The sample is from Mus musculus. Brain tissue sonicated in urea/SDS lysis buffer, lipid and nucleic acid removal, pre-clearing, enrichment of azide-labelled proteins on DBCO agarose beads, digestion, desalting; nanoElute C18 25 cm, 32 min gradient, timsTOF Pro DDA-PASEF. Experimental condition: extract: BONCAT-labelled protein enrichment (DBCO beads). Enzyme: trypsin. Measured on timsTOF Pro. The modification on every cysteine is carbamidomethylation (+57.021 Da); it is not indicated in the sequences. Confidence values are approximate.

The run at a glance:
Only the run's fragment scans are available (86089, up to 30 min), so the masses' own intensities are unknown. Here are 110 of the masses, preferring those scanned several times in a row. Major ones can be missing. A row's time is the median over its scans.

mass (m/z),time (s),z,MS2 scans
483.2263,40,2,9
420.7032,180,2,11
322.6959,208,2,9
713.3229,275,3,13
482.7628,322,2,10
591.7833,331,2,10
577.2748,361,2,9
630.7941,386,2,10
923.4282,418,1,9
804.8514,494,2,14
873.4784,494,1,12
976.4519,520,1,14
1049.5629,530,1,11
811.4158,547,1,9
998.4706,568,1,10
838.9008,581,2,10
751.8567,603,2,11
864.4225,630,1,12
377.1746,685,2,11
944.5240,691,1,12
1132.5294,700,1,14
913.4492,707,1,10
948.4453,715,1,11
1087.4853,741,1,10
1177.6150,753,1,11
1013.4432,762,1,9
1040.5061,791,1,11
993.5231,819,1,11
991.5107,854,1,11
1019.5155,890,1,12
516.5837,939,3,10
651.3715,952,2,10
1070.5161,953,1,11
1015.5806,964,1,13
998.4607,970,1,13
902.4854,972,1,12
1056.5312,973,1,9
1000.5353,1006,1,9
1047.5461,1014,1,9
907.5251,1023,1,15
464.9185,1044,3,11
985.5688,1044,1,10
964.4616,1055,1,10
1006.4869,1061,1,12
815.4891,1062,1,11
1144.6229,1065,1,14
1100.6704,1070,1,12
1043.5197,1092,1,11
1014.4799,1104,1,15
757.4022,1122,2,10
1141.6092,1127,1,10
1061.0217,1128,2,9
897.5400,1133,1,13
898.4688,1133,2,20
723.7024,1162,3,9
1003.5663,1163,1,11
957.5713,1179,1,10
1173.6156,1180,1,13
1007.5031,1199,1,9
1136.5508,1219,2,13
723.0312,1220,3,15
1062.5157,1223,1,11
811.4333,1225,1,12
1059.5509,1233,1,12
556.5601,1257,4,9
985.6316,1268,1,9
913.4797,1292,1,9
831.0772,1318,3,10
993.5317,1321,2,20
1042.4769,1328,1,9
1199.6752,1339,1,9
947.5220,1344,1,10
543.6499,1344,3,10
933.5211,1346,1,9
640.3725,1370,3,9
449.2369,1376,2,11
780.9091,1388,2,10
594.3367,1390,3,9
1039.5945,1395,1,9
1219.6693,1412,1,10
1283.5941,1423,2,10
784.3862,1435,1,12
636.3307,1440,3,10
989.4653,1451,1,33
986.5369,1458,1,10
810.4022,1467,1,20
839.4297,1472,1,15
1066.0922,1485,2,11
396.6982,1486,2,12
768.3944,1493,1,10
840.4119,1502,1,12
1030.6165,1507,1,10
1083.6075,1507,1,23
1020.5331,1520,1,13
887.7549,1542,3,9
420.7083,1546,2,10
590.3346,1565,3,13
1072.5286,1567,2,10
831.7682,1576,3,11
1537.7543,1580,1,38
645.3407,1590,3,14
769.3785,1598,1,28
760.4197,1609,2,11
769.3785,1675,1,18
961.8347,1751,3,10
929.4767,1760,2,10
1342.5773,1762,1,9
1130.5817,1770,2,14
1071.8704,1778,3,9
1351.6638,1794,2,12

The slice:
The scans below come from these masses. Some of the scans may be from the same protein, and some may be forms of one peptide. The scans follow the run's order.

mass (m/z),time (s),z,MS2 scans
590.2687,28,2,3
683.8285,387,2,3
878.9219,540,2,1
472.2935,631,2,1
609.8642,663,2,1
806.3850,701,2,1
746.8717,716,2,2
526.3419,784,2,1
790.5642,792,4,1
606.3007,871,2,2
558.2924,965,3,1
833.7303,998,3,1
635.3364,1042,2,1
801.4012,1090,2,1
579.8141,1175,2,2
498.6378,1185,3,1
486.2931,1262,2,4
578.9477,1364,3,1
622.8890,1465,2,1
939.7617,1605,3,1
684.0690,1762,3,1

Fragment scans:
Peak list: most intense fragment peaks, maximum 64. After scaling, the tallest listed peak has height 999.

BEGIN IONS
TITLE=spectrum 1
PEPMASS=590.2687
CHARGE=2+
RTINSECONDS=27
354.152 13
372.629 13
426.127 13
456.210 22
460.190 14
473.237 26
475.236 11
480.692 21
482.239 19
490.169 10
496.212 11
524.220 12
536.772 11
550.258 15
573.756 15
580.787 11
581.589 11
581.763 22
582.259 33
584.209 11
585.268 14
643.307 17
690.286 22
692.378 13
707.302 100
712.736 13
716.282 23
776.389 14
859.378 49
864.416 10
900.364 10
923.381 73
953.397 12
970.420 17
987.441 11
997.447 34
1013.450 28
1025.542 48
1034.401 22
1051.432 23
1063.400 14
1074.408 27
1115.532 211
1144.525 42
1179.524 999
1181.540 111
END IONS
ID: KQSEPNSM[+15.9949]DK
Reliability: highly likely, 90%
Competing matches: none close
From: Sodium-driven chloride bicarbonate exchanger (Slc4a10, Q5DTL9)
Ions assigned: 707.302 [y6], 923.381 [y8], 859.378 [y8-CH4SO], 473.237 [b4], 1051.432 [y9], 690.286 [y6-NH3], 1034.401 [y9-NH3], 456.210 [b4-NH3], 581.763 [precursor-NH3^2], 643.307 [y6-CH4SO], 354.152 [y6^2], 496.212 [y4], 987.441 [y9-CH4SO]

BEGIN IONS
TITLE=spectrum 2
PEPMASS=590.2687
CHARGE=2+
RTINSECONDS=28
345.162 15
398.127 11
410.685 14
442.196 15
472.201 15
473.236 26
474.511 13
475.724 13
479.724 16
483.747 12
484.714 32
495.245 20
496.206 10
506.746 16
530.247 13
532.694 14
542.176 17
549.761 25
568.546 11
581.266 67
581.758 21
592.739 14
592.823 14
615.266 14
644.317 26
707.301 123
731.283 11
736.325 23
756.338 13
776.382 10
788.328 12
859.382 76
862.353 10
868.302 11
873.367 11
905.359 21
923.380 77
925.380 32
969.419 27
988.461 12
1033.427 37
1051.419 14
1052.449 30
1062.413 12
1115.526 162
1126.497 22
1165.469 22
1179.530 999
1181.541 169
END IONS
Same precursor as scan 1 and at about the same time. Recurring here: that scan's b4, y4, y6 and y8.
ID: KQSEPNSM[+15.9949]DK
Reliability: almost certain, 99%
Competing matches: none close
From: Sodium-driven chloride bicarbonate exchanger (Slc4a10, Q5DTL9)
Ions assigned: 1179.530 [precursor], 707.301 [y6], 923.380 [y8], 859.382 [y8-CH4SO], 581.266 [precursor-H2O^2], 1033.427 [b9], 473.236 [b4], 905.359 [y8-H2O], 581.758 [precursor-NH3^2], 496.206 [y4]

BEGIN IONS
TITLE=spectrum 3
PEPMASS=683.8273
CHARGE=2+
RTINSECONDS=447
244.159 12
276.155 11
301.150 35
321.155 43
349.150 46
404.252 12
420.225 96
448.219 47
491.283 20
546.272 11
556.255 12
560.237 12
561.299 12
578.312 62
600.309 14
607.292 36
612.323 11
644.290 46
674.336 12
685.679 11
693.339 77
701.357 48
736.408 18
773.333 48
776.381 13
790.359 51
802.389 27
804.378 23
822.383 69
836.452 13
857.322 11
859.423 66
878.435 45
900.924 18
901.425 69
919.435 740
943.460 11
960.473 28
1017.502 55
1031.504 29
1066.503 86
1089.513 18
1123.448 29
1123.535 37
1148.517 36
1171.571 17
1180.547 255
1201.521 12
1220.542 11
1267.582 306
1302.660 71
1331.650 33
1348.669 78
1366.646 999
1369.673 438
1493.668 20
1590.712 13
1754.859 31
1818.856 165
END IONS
ID: VSGGFPEDSSKEK
Reliability: almost certain, 99%
Competing matches: none close
From: Syntaxin-7 (Stx7, O70439)
Ions assigned: 1366.646 [precursor], 919.435 [y8], 1267.582 [y12], 1180.547 [y11], 420.225 [a5], 1066.503 [y9], 693.339 [y6], 822.383 [y7], 901.425 [y8-H2O], 578.312 [y5], 448.219 [b5], 644.290 [internal PEDSSK], 349.150 [internal SGGF], 1123.535 [y10], 301.150 [b4], 804.378 [y7-H2O], 491.283 [y4], 404.252 [y3], 1220.542 [b12], 276.155 [y2]
Probably mixed in: TKPVESM[+15.9949]LEGTGTTSAHGTK, 3+, precursor 683.34. Ions: 600.309 [y6], 701.357 [y7], 859.423 [y9], 960.473 [y10], 1017.502 [y11], 1031.504 [b9], 1818.856 [y18]

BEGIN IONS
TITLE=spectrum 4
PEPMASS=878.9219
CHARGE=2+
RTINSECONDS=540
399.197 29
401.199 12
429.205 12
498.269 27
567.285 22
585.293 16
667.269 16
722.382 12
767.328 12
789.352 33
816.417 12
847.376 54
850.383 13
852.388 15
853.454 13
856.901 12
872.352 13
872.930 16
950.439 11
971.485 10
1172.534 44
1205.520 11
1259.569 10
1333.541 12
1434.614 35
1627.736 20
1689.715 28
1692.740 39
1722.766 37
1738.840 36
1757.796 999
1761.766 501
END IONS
ID: NGQVVSPQSAPACAENK
Reliability: highly likely, 90%
Competing matches: none close
From: a variant or close relative of Sodium-driven chloride bicarbonate exchanger (Slc4a10, Q5DTL9)
Ions assigned: 1172.534 [y11], 789.352 [y7], 399.197 [b4], 498.269 [b5], 567.285 [b6-H2O], 585.293 [b6], 1259.569 [y12]

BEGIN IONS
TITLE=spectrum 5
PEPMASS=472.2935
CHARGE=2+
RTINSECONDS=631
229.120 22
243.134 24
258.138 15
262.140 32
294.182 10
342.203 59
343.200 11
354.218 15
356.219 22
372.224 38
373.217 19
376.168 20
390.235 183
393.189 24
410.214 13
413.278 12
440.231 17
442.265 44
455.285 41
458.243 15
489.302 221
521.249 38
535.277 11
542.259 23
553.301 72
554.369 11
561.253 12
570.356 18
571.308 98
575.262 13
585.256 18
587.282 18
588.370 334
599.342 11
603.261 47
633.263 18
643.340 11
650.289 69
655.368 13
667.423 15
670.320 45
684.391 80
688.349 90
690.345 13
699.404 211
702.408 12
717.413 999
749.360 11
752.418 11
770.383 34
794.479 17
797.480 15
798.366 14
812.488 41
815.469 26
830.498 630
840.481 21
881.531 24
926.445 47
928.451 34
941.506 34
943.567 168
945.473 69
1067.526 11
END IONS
ID: ILEVVKDK
Reliability: almost certain, 99%
Competing matches: none close
From: Cytochrome c oxidase subunit 5A, mitochondrial (Cox5a, P12787)
Ions assigned: 717.413 [y6], 830.498 [y7], 588.370 [y5], 489.302 [y4], 699.404 [y6-H2O], 390.235 [y3], 342.203 [internal LEV], 442.265 [internal VVKD], 455.285 [b4], 812.488 [y7-H2O], 372.224 [y3-H2O], 262.140 [y2], 243.134 [internal LE], 229.120 [internal EV], 356.219 [b3], 570.356 [y5-H2O], 797.480 [b7], 343.200 [internal VKD]

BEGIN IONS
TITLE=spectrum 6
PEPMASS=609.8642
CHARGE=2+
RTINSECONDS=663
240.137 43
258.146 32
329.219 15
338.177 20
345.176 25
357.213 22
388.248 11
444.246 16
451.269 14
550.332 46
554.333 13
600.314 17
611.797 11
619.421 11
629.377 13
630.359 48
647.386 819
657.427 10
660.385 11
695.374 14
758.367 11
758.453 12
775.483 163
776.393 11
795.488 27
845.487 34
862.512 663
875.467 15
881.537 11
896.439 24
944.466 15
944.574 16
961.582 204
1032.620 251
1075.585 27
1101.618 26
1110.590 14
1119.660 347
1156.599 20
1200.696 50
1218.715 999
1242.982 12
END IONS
ID: VSAVSKPVLYR
Reliability: almost certain, 99%
Competing matches: none close
From: Rho GTPase-activating protein 35 (Arhgap35, Q91YM2)
Ions assigned: 1218.715 [precursor], 647.386 [y5], 862.512 [y7], 1119.660 [y10], 1032.620 [y9], 961.582 [y8], 775.483 [y6], 630.359 [y5-NH3], 550.332 [y4], 240.137 [b3-H2O], 845.487 [y7-NH3], 258.146 [b3], 345.176 [internal SAVS], 357.213 [b4], 338.177 [y2], 944.574 [y8-NH3], 444.246 [b5], 329.219 [a4], 451.269 [y3], 554.333 [b6-H2O], 758.453 [y6-NH3], 881.537 [b9], 388.248 [y6^2]

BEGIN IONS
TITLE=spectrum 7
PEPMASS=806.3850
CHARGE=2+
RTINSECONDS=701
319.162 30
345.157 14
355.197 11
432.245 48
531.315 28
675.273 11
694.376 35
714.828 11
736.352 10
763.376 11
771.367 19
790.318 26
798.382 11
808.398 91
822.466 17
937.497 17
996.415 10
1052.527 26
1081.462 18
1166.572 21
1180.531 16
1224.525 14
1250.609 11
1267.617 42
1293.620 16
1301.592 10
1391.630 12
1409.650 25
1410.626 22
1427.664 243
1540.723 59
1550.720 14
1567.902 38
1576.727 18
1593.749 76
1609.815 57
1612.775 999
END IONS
ID: ALCTNDDKYVIDGK
Reliability: almost certain, 99%
Competing matches: none close
From: Rho GTPase-activating protein 35 (Arhgap35, Q91YM2)
Ions assigned: 1427.664 [y12], 1540.723 [y13], 432.245 [y4], 1267.617 [y11], 694.376 [y6], 319.162 [y3], 531.315 [y5], 1052.527 [y9], 1409.650 [y12-H2O], 1410.626 [y12-NH3], 1166.572 [y10], 1081.462 [b9], 937.497 [y8], 822.466 [y7], 1180.531 [b10], 1293.620 [b11], 345.157 [b3], 1391.630 [b12-NH3], 1250.609 [y11-NH3], 675.273 [b6]

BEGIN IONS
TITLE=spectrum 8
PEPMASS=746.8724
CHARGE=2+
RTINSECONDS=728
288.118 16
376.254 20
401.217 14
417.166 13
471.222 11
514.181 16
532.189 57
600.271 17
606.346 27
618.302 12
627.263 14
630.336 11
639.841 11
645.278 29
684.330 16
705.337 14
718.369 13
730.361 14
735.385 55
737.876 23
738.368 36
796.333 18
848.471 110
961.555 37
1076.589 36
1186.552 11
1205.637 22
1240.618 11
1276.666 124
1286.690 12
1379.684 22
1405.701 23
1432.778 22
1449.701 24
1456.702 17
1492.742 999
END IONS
ID: SEAEDILETEKTK
Reliability: almost certain, 99%
Competing matches: none close
From: Plasminogen receptor (KT) (Plgrkt, Q9D3P8)
Ions assigned: 1492.742 [precursor], 1276.666 [y11], 848.471 [y7], 532.189 [b5], 735.385 [y6], 961.555 [y8], 1076.589 [y9], 738.368 [precursor-NH3^2], 645.278 [b6], 606.346 [y5], 1405.701 [y12], 737.876 [precursor-H2O^2], 1205.637 [y10], 376.254 [y3], 288.118 [b3], 514.181 [b5-H2O], 627.263 [b6-H2O], 718.369 [y6-NH3], 417.166 [b4]

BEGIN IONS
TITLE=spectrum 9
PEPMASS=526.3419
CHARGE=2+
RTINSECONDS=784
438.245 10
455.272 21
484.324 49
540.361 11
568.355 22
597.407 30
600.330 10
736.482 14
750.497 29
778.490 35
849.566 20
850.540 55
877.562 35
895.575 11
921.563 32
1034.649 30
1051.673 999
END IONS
ID: LANRIPIVR
Reliability: almost certain, 99%
Competing matches: none close
From: Sodium-driven chloride bicarbonate exchanger (Slc4a10, Q5DTL9)
Ions assigned: 1051.673 [precursor], 484.324 [y4], 778.490 [b7], 877.562 [b8], 921.563 [y8-NH3], 597.407 [y5], 750.497 [a7], 568.355 [b5], 455.272 [b4], 849.566 [a8], 736.482 [y6-NH3], 540.361 [a5], 438.245 [b4-NH3]

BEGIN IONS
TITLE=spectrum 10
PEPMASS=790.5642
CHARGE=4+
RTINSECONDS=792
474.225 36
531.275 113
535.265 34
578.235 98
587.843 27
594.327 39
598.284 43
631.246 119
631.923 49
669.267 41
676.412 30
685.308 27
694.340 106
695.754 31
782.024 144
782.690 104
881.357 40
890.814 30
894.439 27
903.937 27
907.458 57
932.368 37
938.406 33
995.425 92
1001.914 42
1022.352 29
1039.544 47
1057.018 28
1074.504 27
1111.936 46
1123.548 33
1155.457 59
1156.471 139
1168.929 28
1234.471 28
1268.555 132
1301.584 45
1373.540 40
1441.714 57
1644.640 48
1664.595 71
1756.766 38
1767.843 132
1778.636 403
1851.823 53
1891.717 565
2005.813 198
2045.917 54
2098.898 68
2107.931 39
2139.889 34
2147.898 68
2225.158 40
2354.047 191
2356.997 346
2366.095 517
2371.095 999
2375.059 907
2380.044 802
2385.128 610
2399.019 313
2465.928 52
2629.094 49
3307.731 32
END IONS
ID: KDKEDDGGEDDDANCNLICGDEYGPETK
Reliability: highly likely, 90%
Competing matches: none close
From: ATP-dependent RNA helicase A (Dhx9, O70133)
Ions assigned: 1891.717 [b17], 1778.636 [b16], 1268.555 [y11], 631.246 [b17^3], 531.275 [y5], 694.340 [y6], 578.235 [y10^2], 995.425 [y9], 1664.595 [b15], 1155.457 [y10], 2465.928 [b22], 598.284 [b5-H2O], 938.406 [y8], 695.754 [b13^2], 1168.929 [b21^2]

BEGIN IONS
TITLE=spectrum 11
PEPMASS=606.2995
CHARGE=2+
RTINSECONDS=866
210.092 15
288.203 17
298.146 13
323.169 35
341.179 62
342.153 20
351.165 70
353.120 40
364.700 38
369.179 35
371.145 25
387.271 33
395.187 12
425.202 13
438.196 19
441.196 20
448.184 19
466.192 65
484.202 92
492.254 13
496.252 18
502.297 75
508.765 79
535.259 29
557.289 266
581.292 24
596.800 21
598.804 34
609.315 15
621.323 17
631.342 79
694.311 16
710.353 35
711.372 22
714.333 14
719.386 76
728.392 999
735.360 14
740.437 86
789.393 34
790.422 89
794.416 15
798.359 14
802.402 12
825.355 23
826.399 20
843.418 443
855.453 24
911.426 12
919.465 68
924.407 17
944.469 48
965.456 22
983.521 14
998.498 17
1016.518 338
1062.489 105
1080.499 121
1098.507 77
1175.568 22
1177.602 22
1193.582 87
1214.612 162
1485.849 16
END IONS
ID: LN[-17.0265]GTDPEDVIR
Reliability: more likely than not, 70%
Competing matches: none close
From: Myosin regulatory light chain 12B (Myl12b, Q3THE2) (or a close relative), if the peptide is right
Ions assigned: 728.392 [y6], 843.418 [y7], 1080.499 [y10-H2O], 484.202 [b5], 631.342 [y5], 1098.507 [y10], 502.297 [y4], 351.165 [b4-H2O], 466.192 [b5-H2O], 341.179 [a4], 944.469 [y8], 364.700 [y6^2], 369.179 [b4], 387.271 [y3], 711.372 [y6-NH3], 826.399 [y7-NH3], 441.196 [internal PEDV], 288.203 [y2]

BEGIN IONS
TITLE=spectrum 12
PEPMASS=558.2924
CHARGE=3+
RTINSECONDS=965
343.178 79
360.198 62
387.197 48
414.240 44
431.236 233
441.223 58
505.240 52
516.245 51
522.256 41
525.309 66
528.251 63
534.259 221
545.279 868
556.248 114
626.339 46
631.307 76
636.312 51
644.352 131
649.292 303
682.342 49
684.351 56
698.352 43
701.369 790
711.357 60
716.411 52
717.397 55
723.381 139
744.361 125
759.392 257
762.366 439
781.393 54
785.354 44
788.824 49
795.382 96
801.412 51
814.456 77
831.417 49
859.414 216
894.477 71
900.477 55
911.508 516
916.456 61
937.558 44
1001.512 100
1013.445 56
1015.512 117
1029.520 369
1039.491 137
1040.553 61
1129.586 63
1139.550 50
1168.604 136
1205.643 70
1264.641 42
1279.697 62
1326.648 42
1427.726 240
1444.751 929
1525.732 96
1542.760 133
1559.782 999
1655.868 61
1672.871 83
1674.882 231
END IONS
ID: IDFEKEPLGVNAQGR
Reliability: almost certain, 99%
Competing matches: none close
From: Cytoplasmic aconitate hydratase (Aco1, P28271)
Ions assigned: 1559.782 [y14], 1444.751 [y13], 545.279 [y5], 701.369 [y7], 911.508 [y9], 762.366 [b6], 1029.520 [b9], 1427.726 [y13-NH3], 431.236 [y4], 534.259 [internal FEKE], 859.414 [b7], 1542.760 [y14-NH3], 644.352 [y6], 744.361 [b6-H2O], 1672.871 [precursor], 343.178 [y3-NH3], 814.456 [y8], 894.477 [y9-NH3], 528.251 [y5-NH3], 360.198 [y3], 1040.553 [y10], 684.351 [y7-NH3]

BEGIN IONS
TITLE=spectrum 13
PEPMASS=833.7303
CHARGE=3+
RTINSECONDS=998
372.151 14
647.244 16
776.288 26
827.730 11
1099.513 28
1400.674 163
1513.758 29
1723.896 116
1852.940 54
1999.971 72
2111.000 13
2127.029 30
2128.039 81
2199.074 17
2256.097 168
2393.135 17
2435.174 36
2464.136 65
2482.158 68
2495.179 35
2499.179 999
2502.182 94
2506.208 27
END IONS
ID: DQGAQM[+15.9949]EPLLPTRNDEEAVVDR
Reliability: highly likely, 90%
Competing matches: none close
From: Sodium-driven chloride bicarbonate exchanger (Slc4a10, Q5DTL9)
Ions assigned: 2499.179 [precursor], 2256.097 [y20], 1400.674 [y12], 1723.896 [y15], 2128.039 [y18], 1999.971 [y17], 1852.940 [y16], 1513.758 [y13], 1099.513 [b10], 776.288 [b7], 2199.074 [y19], 647.244 [b6], 372.151 [b4], 827.730 [precursor-H2O^3]

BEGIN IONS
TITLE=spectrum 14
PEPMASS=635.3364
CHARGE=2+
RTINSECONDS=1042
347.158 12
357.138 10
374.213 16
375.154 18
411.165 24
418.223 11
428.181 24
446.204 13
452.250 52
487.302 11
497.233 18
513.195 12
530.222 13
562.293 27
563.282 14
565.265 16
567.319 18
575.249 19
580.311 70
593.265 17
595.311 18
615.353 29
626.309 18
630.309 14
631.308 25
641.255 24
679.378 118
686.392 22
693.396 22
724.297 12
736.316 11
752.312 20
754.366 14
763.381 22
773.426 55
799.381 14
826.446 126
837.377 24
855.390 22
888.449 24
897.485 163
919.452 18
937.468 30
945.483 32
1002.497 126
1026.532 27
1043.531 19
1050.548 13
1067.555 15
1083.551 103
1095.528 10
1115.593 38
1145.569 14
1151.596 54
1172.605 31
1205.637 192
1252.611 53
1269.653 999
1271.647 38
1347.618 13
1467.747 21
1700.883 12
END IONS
ID: PGIGGDSAQLAQR
Reliability: highly likely, 90%
Competing matches: none close
From: Syntaxin-7 (Stx7, O70439)
Ions assigned: 1269.653 [precursor], 1002.497 [y10], 773.426 [y7], 1115.593 [y11], 945.483 [y9], 1172.605 [y12], 615.353 [y5], 888.449 [y8], 686.392 [y6], 497.233 [b6], 374.213 [y3], 487.302 [y4], 1095.528 [b12]

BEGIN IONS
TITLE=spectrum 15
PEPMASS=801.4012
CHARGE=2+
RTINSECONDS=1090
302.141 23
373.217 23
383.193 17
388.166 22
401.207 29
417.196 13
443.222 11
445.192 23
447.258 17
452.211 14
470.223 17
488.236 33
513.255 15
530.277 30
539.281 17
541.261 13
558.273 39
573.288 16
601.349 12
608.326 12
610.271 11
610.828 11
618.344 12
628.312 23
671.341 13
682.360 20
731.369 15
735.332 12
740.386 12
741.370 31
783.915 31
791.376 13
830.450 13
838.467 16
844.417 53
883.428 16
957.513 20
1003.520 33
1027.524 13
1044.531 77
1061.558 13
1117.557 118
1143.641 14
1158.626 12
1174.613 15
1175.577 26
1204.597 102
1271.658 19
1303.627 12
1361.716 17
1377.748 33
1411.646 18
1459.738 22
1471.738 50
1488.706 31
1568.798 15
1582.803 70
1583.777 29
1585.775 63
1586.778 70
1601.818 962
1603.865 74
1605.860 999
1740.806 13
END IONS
ID: LGCNISINEDITPR
Reliability: highly likely, 90%
Competing matches: none close
From: AMSH-like protease (Stambpl1, Q76N33)
Ions assigned: 1044.531 [y9], 844.417 [y7], 558.273 [b5], 741.370 [b7-NH3], 1488.706 [y13], 530.277 [a5], 373.217 [y3], 445.192 [b4], 957.513 [y8], 1271.658 [y11], 1027.524 [y9-NH3], 740.386 [b7-H2O]

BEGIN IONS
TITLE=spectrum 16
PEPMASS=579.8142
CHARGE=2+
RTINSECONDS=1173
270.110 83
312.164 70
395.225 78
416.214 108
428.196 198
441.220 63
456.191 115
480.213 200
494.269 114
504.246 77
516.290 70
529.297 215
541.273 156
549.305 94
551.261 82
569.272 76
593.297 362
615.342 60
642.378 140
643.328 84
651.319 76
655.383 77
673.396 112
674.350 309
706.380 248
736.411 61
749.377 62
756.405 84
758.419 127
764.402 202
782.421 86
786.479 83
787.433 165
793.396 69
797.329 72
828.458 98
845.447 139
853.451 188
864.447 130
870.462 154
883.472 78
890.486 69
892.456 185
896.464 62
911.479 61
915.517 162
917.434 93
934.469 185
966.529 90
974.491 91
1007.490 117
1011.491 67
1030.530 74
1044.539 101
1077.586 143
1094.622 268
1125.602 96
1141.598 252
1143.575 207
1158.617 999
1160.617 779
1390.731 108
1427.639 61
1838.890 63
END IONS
ID: KLM[+15.9949]DFLFTK
Reliability: highly likely, 90%
Competing matches: none close
From: Sodium-driven chloride bicarbonate exchanger (Slc4a10, Q5DTL9)
Ions assigned: 1158.617 [precursor], 764.402 [b6], 853.451 [y7-CH4SO], 917.434 [y7], 966.529 [y8-CH4SO], 395.225 [y3], 883.472 [a7], 655.383 [y5], 504.246 [b4], 651.319 [b5], 1030.530 [y8], 736.411 [a6], 911.479 [b7]

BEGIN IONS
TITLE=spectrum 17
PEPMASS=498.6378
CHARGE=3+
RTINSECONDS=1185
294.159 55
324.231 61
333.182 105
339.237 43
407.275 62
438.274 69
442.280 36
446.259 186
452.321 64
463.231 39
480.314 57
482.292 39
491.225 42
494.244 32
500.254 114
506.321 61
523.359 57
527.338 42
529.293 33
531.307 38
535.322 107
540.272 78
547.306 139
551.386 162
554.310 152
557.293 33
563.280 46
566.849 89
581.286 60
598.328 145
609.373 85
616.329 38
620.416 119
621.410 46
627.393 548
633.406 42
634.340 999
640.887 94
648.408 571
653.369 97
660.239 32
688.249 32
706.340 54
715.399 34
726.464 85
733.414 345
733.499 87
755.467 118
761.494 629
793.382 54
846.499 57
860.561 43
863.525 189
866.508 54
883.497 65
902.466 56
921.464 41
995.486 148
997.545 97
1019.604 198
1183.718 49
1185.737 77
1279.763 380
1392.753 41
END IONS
ID: TLFIGVHVPLGGRK
Reliability: highly likely, 90%
Competing matches: none close
From: Sodium-driven chloride bicarbonate exchanger (Slc4a10, Q5DTL9)
Ions assigned: 627.393 [y6], 1279.763 [y12], 1019.604 [y10], 863.525 [y8], 566.849 [y11^2], 726.464 [y7], 846.499 [y8-NH3]

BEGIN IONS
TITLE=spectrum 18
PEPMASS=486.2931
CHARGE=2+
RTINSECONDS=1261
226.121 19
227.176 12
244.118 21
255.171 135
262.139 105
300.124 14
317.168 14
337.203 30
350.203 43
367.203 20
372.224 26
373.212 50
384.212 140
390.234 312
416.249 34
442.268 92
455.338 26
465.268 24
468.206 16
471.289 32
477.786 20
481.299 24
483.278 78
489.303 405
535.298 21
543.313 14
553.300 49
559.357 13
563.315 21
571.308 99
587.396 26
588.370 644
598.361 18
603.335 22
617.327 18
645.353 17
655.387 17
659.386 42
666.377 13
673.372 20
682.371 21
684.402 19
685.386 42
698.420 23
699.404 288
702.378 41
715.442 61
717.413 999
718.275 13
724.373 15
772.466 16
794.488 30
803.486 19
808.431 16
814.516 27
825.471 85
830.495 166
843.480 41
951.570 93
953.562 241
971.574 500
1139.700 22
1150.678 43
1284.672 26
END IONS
Against scan 5, the neutral mass is about 28.00 Da heavier. The peaks in common include that scan's y2, y3, y4, y5, y6 and y7. Moved by the same mass: that scan's b3 to 384.212, b4 to 483.278, b7 to 825.471.
ID: [+27.9949]-ILEVVKDK
Reliability: highly likely, 85%
Competing matches: none close
From: Cytochrome c oxidase subunit 5A, mitochondrial (Cox5a, P12787)
Ions assigned: 717.413 [y6], 588.370 [y5], 971.574 [precursor], 489.303 [y4], 390.234 [y3], 699.404 [y6-H2O], 830.495 [y7], 384.212 [b3], 255.171 [b2], 262.139 [y2], 442.268 [internal VVKD], 825.471 [b7], 483.278 [b4], 350.203 [y6-H2O^2], 471.289 [y4-H2O], 372.224 [y3-H2O], 465.268 [b4-H2O], 227.176 [a2]

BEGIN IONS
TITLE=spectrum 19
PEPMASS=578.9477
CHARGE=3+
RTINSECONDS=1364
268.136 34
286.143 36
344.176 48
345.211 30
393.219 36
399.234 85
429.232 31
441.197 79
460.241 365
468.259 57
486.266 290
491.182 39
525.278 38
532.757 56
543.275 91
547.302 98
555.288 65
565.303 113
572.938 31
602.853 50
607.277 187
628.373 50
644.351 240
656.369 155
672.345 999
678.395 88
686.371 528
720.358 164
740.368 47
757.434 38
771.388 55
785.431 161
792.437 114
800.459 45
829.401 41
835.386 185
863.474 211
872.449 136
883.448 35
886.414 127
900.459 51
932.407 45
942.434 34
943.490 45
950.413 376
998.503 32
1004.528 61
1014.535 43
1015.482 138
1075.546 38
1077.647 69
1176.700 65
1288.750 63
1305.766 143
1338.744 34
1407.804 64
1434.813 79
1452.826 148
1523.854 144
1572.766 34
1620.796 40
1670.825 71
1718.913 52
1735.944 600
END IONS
ID: RELSWLDDLM[+15.9949]PESK
Reliability: almost certain, 99%
Competing matches: none close
From: Sodium-driven chloride bicarbonate exchanger (Slc4a10, Q5DTL9) (or a close relative)
Ions assigned: 672.345 [b5], 950.413 [y8], 460.241 [y4], 486.266 [b4], 644.351 [a5], 607.277 [y5], 835.386 [y7], 720.358 [y6], 785.431 [b6], 1015.482 [b8], 886.414 [y8-CH4SO], 543.275 [y5-CH4SO], 399.234 [b3], 468.259 [b4-H2O], 771.388 [y7-CH4SO], 900.459 [b7], 932.407 [y8-H2O], 491.182 [internal DDLM[+15.9949]], 757.434 [a6], 393.219 [b6^2]

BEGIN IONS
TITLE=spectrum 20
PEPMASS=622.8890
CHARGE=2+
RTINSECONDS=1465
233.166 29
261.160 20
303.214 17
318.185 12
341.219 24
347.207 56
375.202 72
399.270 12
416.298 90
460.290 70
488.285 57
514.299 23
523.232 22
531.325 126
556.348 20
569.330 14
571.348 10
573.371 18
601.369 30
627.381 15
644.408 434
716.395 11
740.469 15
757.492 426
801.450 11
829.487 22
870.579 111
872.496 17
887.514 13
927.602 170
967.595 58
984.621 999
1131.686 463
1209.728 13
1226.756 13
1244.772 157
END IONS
ID: IFGGLILDIKR
Reliability: more likely than not, 70%
Competing matches: LFGGLILDIKR - less likely, 30%
These differ only by I and L, which have the same mass.
From: Sodium-driven chloride bicarbonate exchanger (Slc4a10, Q5DTL9) (or a close relative)
Ions assigned (top candidate): 984.621 [y9], 1131.686 [y10], 644.408 [y5], 757.492 [y6], 927.602 [y8], 1244.772 [precursor], 531.325 [y4], 870.579 [y7], 416.298 [y3], 375.202 [b4], 460.290 [a5], 967.595 [y9-NH3], 488.285 [b5], 347.207 [a4], 601.369 [b6], 233.166 [a2], 341.219 [internal GGLI], 514.299 [y4-NH3], 829.487 [b8], 261.160 [b2], 303.214 [y2], 740.469 [y6-NH3], 627.381 [y5-NH3], 399.270 [y3-NH3], 318.185 [b3]

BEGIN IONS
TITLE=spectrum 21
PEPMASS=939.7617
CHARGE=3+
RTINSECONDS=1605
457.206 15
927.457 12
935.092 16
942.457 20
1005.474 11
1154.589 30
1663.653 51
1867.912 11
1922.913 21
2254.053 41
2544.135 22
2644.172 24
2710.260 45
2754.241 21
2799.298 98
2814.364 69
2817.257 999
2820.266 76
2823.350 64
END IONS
ID: SSVNCP[+15.9949]FSSQDM[+15.9949]KYPSPFFVFGEK
Reliability: less likely, 35%
Competing matches: none close
From: ATP-dependent RNA helicase A (Dhx9, O70133), if the peptide is right
Ions assigned: 2817.257 [precursor], 1154.589 [y10], 2544.135 [y21], 1922.913 [y16], 1005.474 [y17^2]

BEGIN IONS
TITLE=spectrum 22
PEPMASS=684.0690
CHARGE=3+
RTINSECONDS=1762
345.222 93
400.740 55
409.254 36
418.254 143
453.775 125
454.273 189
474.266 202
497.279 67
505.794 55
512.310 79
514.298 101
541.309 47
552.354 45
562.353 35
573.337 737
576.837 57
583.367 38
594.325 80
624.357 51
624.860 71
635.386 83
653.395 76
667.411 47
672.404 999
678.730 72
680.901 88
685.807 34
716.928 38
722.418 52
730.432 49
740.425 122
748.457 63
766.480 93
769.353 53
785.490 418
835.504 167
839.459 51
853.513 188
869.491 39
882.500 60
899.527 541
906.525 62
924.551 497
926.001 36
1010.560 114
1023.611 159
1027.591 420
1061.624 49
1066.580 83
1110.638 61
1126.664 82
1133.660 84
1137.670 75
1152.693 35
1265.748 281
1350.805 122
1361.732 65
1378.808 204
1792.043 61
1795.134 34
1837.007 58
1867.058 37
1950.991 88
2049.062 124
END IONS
ID: ALKPAATLSAVQNLVVEGLR
Reliability: almost certain, 99%
Competing matches: none close
From: AMSH-like protease (Stambpl1, Q76N33)
Ions assigned: 672.404 [y6], 573.337 [y5], 899.527 [y8], 924.551 [b10], 1027.591 [y9], 785.490 [y7], 1378.808 [b14], 474.266 [y4], 454.273 [b10-NH3^2], 853.513 [b9], 835.504 [b9-H2O], 1023.611 [b11], 418.254 [b9-H2O^2], 453.775 [b10-H2O^2], 1350.805 [a14], 1010.560 [y9-NH3], 514.298 [y9^2], 345.222 [y3], 766.480 [b8], 680.901 [b14-H2O^2], 1133.660 [b12-H2O], 635.386 [b7-H2O], 1126.664 [y10], 512.310 [b11^2], 653.395 [b7], 624.860 [b13-NH3^2], 748.457 [b8-H2O], 906.525 [b10-H2O], 882.500 [y8-NH3], 505.794 [y9-NH3^2], 624.357 [b13-H2O^2], 730.432 [b15-H2O^2], 552.354 [b6], 869.491 [y17^2]

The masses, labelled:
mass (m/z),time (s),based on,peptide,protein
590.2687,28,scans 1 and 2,KQSEPNSM[+15.9949]DK,Slc4a10
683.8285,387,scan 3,VSGGFPEDSSKEK,Stx7
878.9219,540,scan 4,NGQVVSPQSAPACAENK,a variant or close relative of Slc4a10
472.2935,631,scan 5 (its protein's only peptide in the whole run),ILEVVKDK,Cox5a (rests on one peptide)
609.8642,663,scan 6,VSAVSKPVLYR,Arhgap35
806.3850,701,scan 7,ALCTNDDKYVIDGK,Arhgap35
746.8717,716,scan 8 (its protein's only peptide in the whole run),SEAEDILETEKTK,Plgrkt (rests on one peptide)
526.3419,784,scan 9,LANRIPIVR,Slc4a10
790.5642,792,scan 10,KDKEDDGGEDDDANCNLICGDEYGPETK,Dhx9
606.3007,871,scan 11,LN[-17.0265]GTDPEDVIR (uncertain),"Myl12b (or a close relative), if the peptide is right"
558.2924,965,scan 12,IDFEKEPLGVNAQGR,Aco1
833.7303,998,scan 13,DQGAQM[+15.9949]EPLLPTRNDEEAVVDR,Slc4a10
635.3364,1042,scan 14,PGIGGDSAQLAQR,Stx7
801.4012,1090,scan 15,LGCNISINEDITPR,Stambpl1
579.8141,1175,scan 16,KLM[+15.9949]DFLFTK,Slc4a10
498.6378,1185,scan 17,TLFIGVHVPLGGRK,Slc4a10
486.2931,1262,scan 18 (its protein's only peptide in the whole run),[+27.9949]-ILEVVKDK,Cox5a (rests on one peptide)
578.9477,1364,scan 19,RELSWLDDLM[+15.9949]PESK,Slc4a10 (or a close relative)
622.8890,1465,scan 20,IFGGLILDIKR (I or L uncertain),Slc4a10 (or a close relative)
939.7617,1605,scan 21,SSVNCP[+15.9949]FSSQDM[+15.9949]KYPSPFFVFGEK (only a guess),"Dhx9, if the peptide is right"
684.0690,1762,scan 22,ALKPAATLSAVQNLVVEGLR,Stambpl1

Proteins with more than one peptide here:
- Scans 1, 2, 4, 9, 13, 16, 17, 19 and 20: 8 peptides of Sodium-driven chloride bicarbonate exchanger (Slc4a10, Q5DTL9) or of its close relatives.
- Scans 3 and 14: 2 peptides of Syntaxin-7 (Stx7, O70439). These scans cover residues 5-17 and 128-140 of its 261 residues.
- Scans 6 and 7: 2 peptides of Rho GTPase-activating protein 35 (Arhgap35, Q91YM2). These scans cover residues 618-631 and 1149-1159 of its 1499 residues.
- Scans 15 and 22: 2 peptides of AMSH-like protease (Stambpl1, Q76N33). These scans cover residues 36-49 and 248-267 of its 436 residues.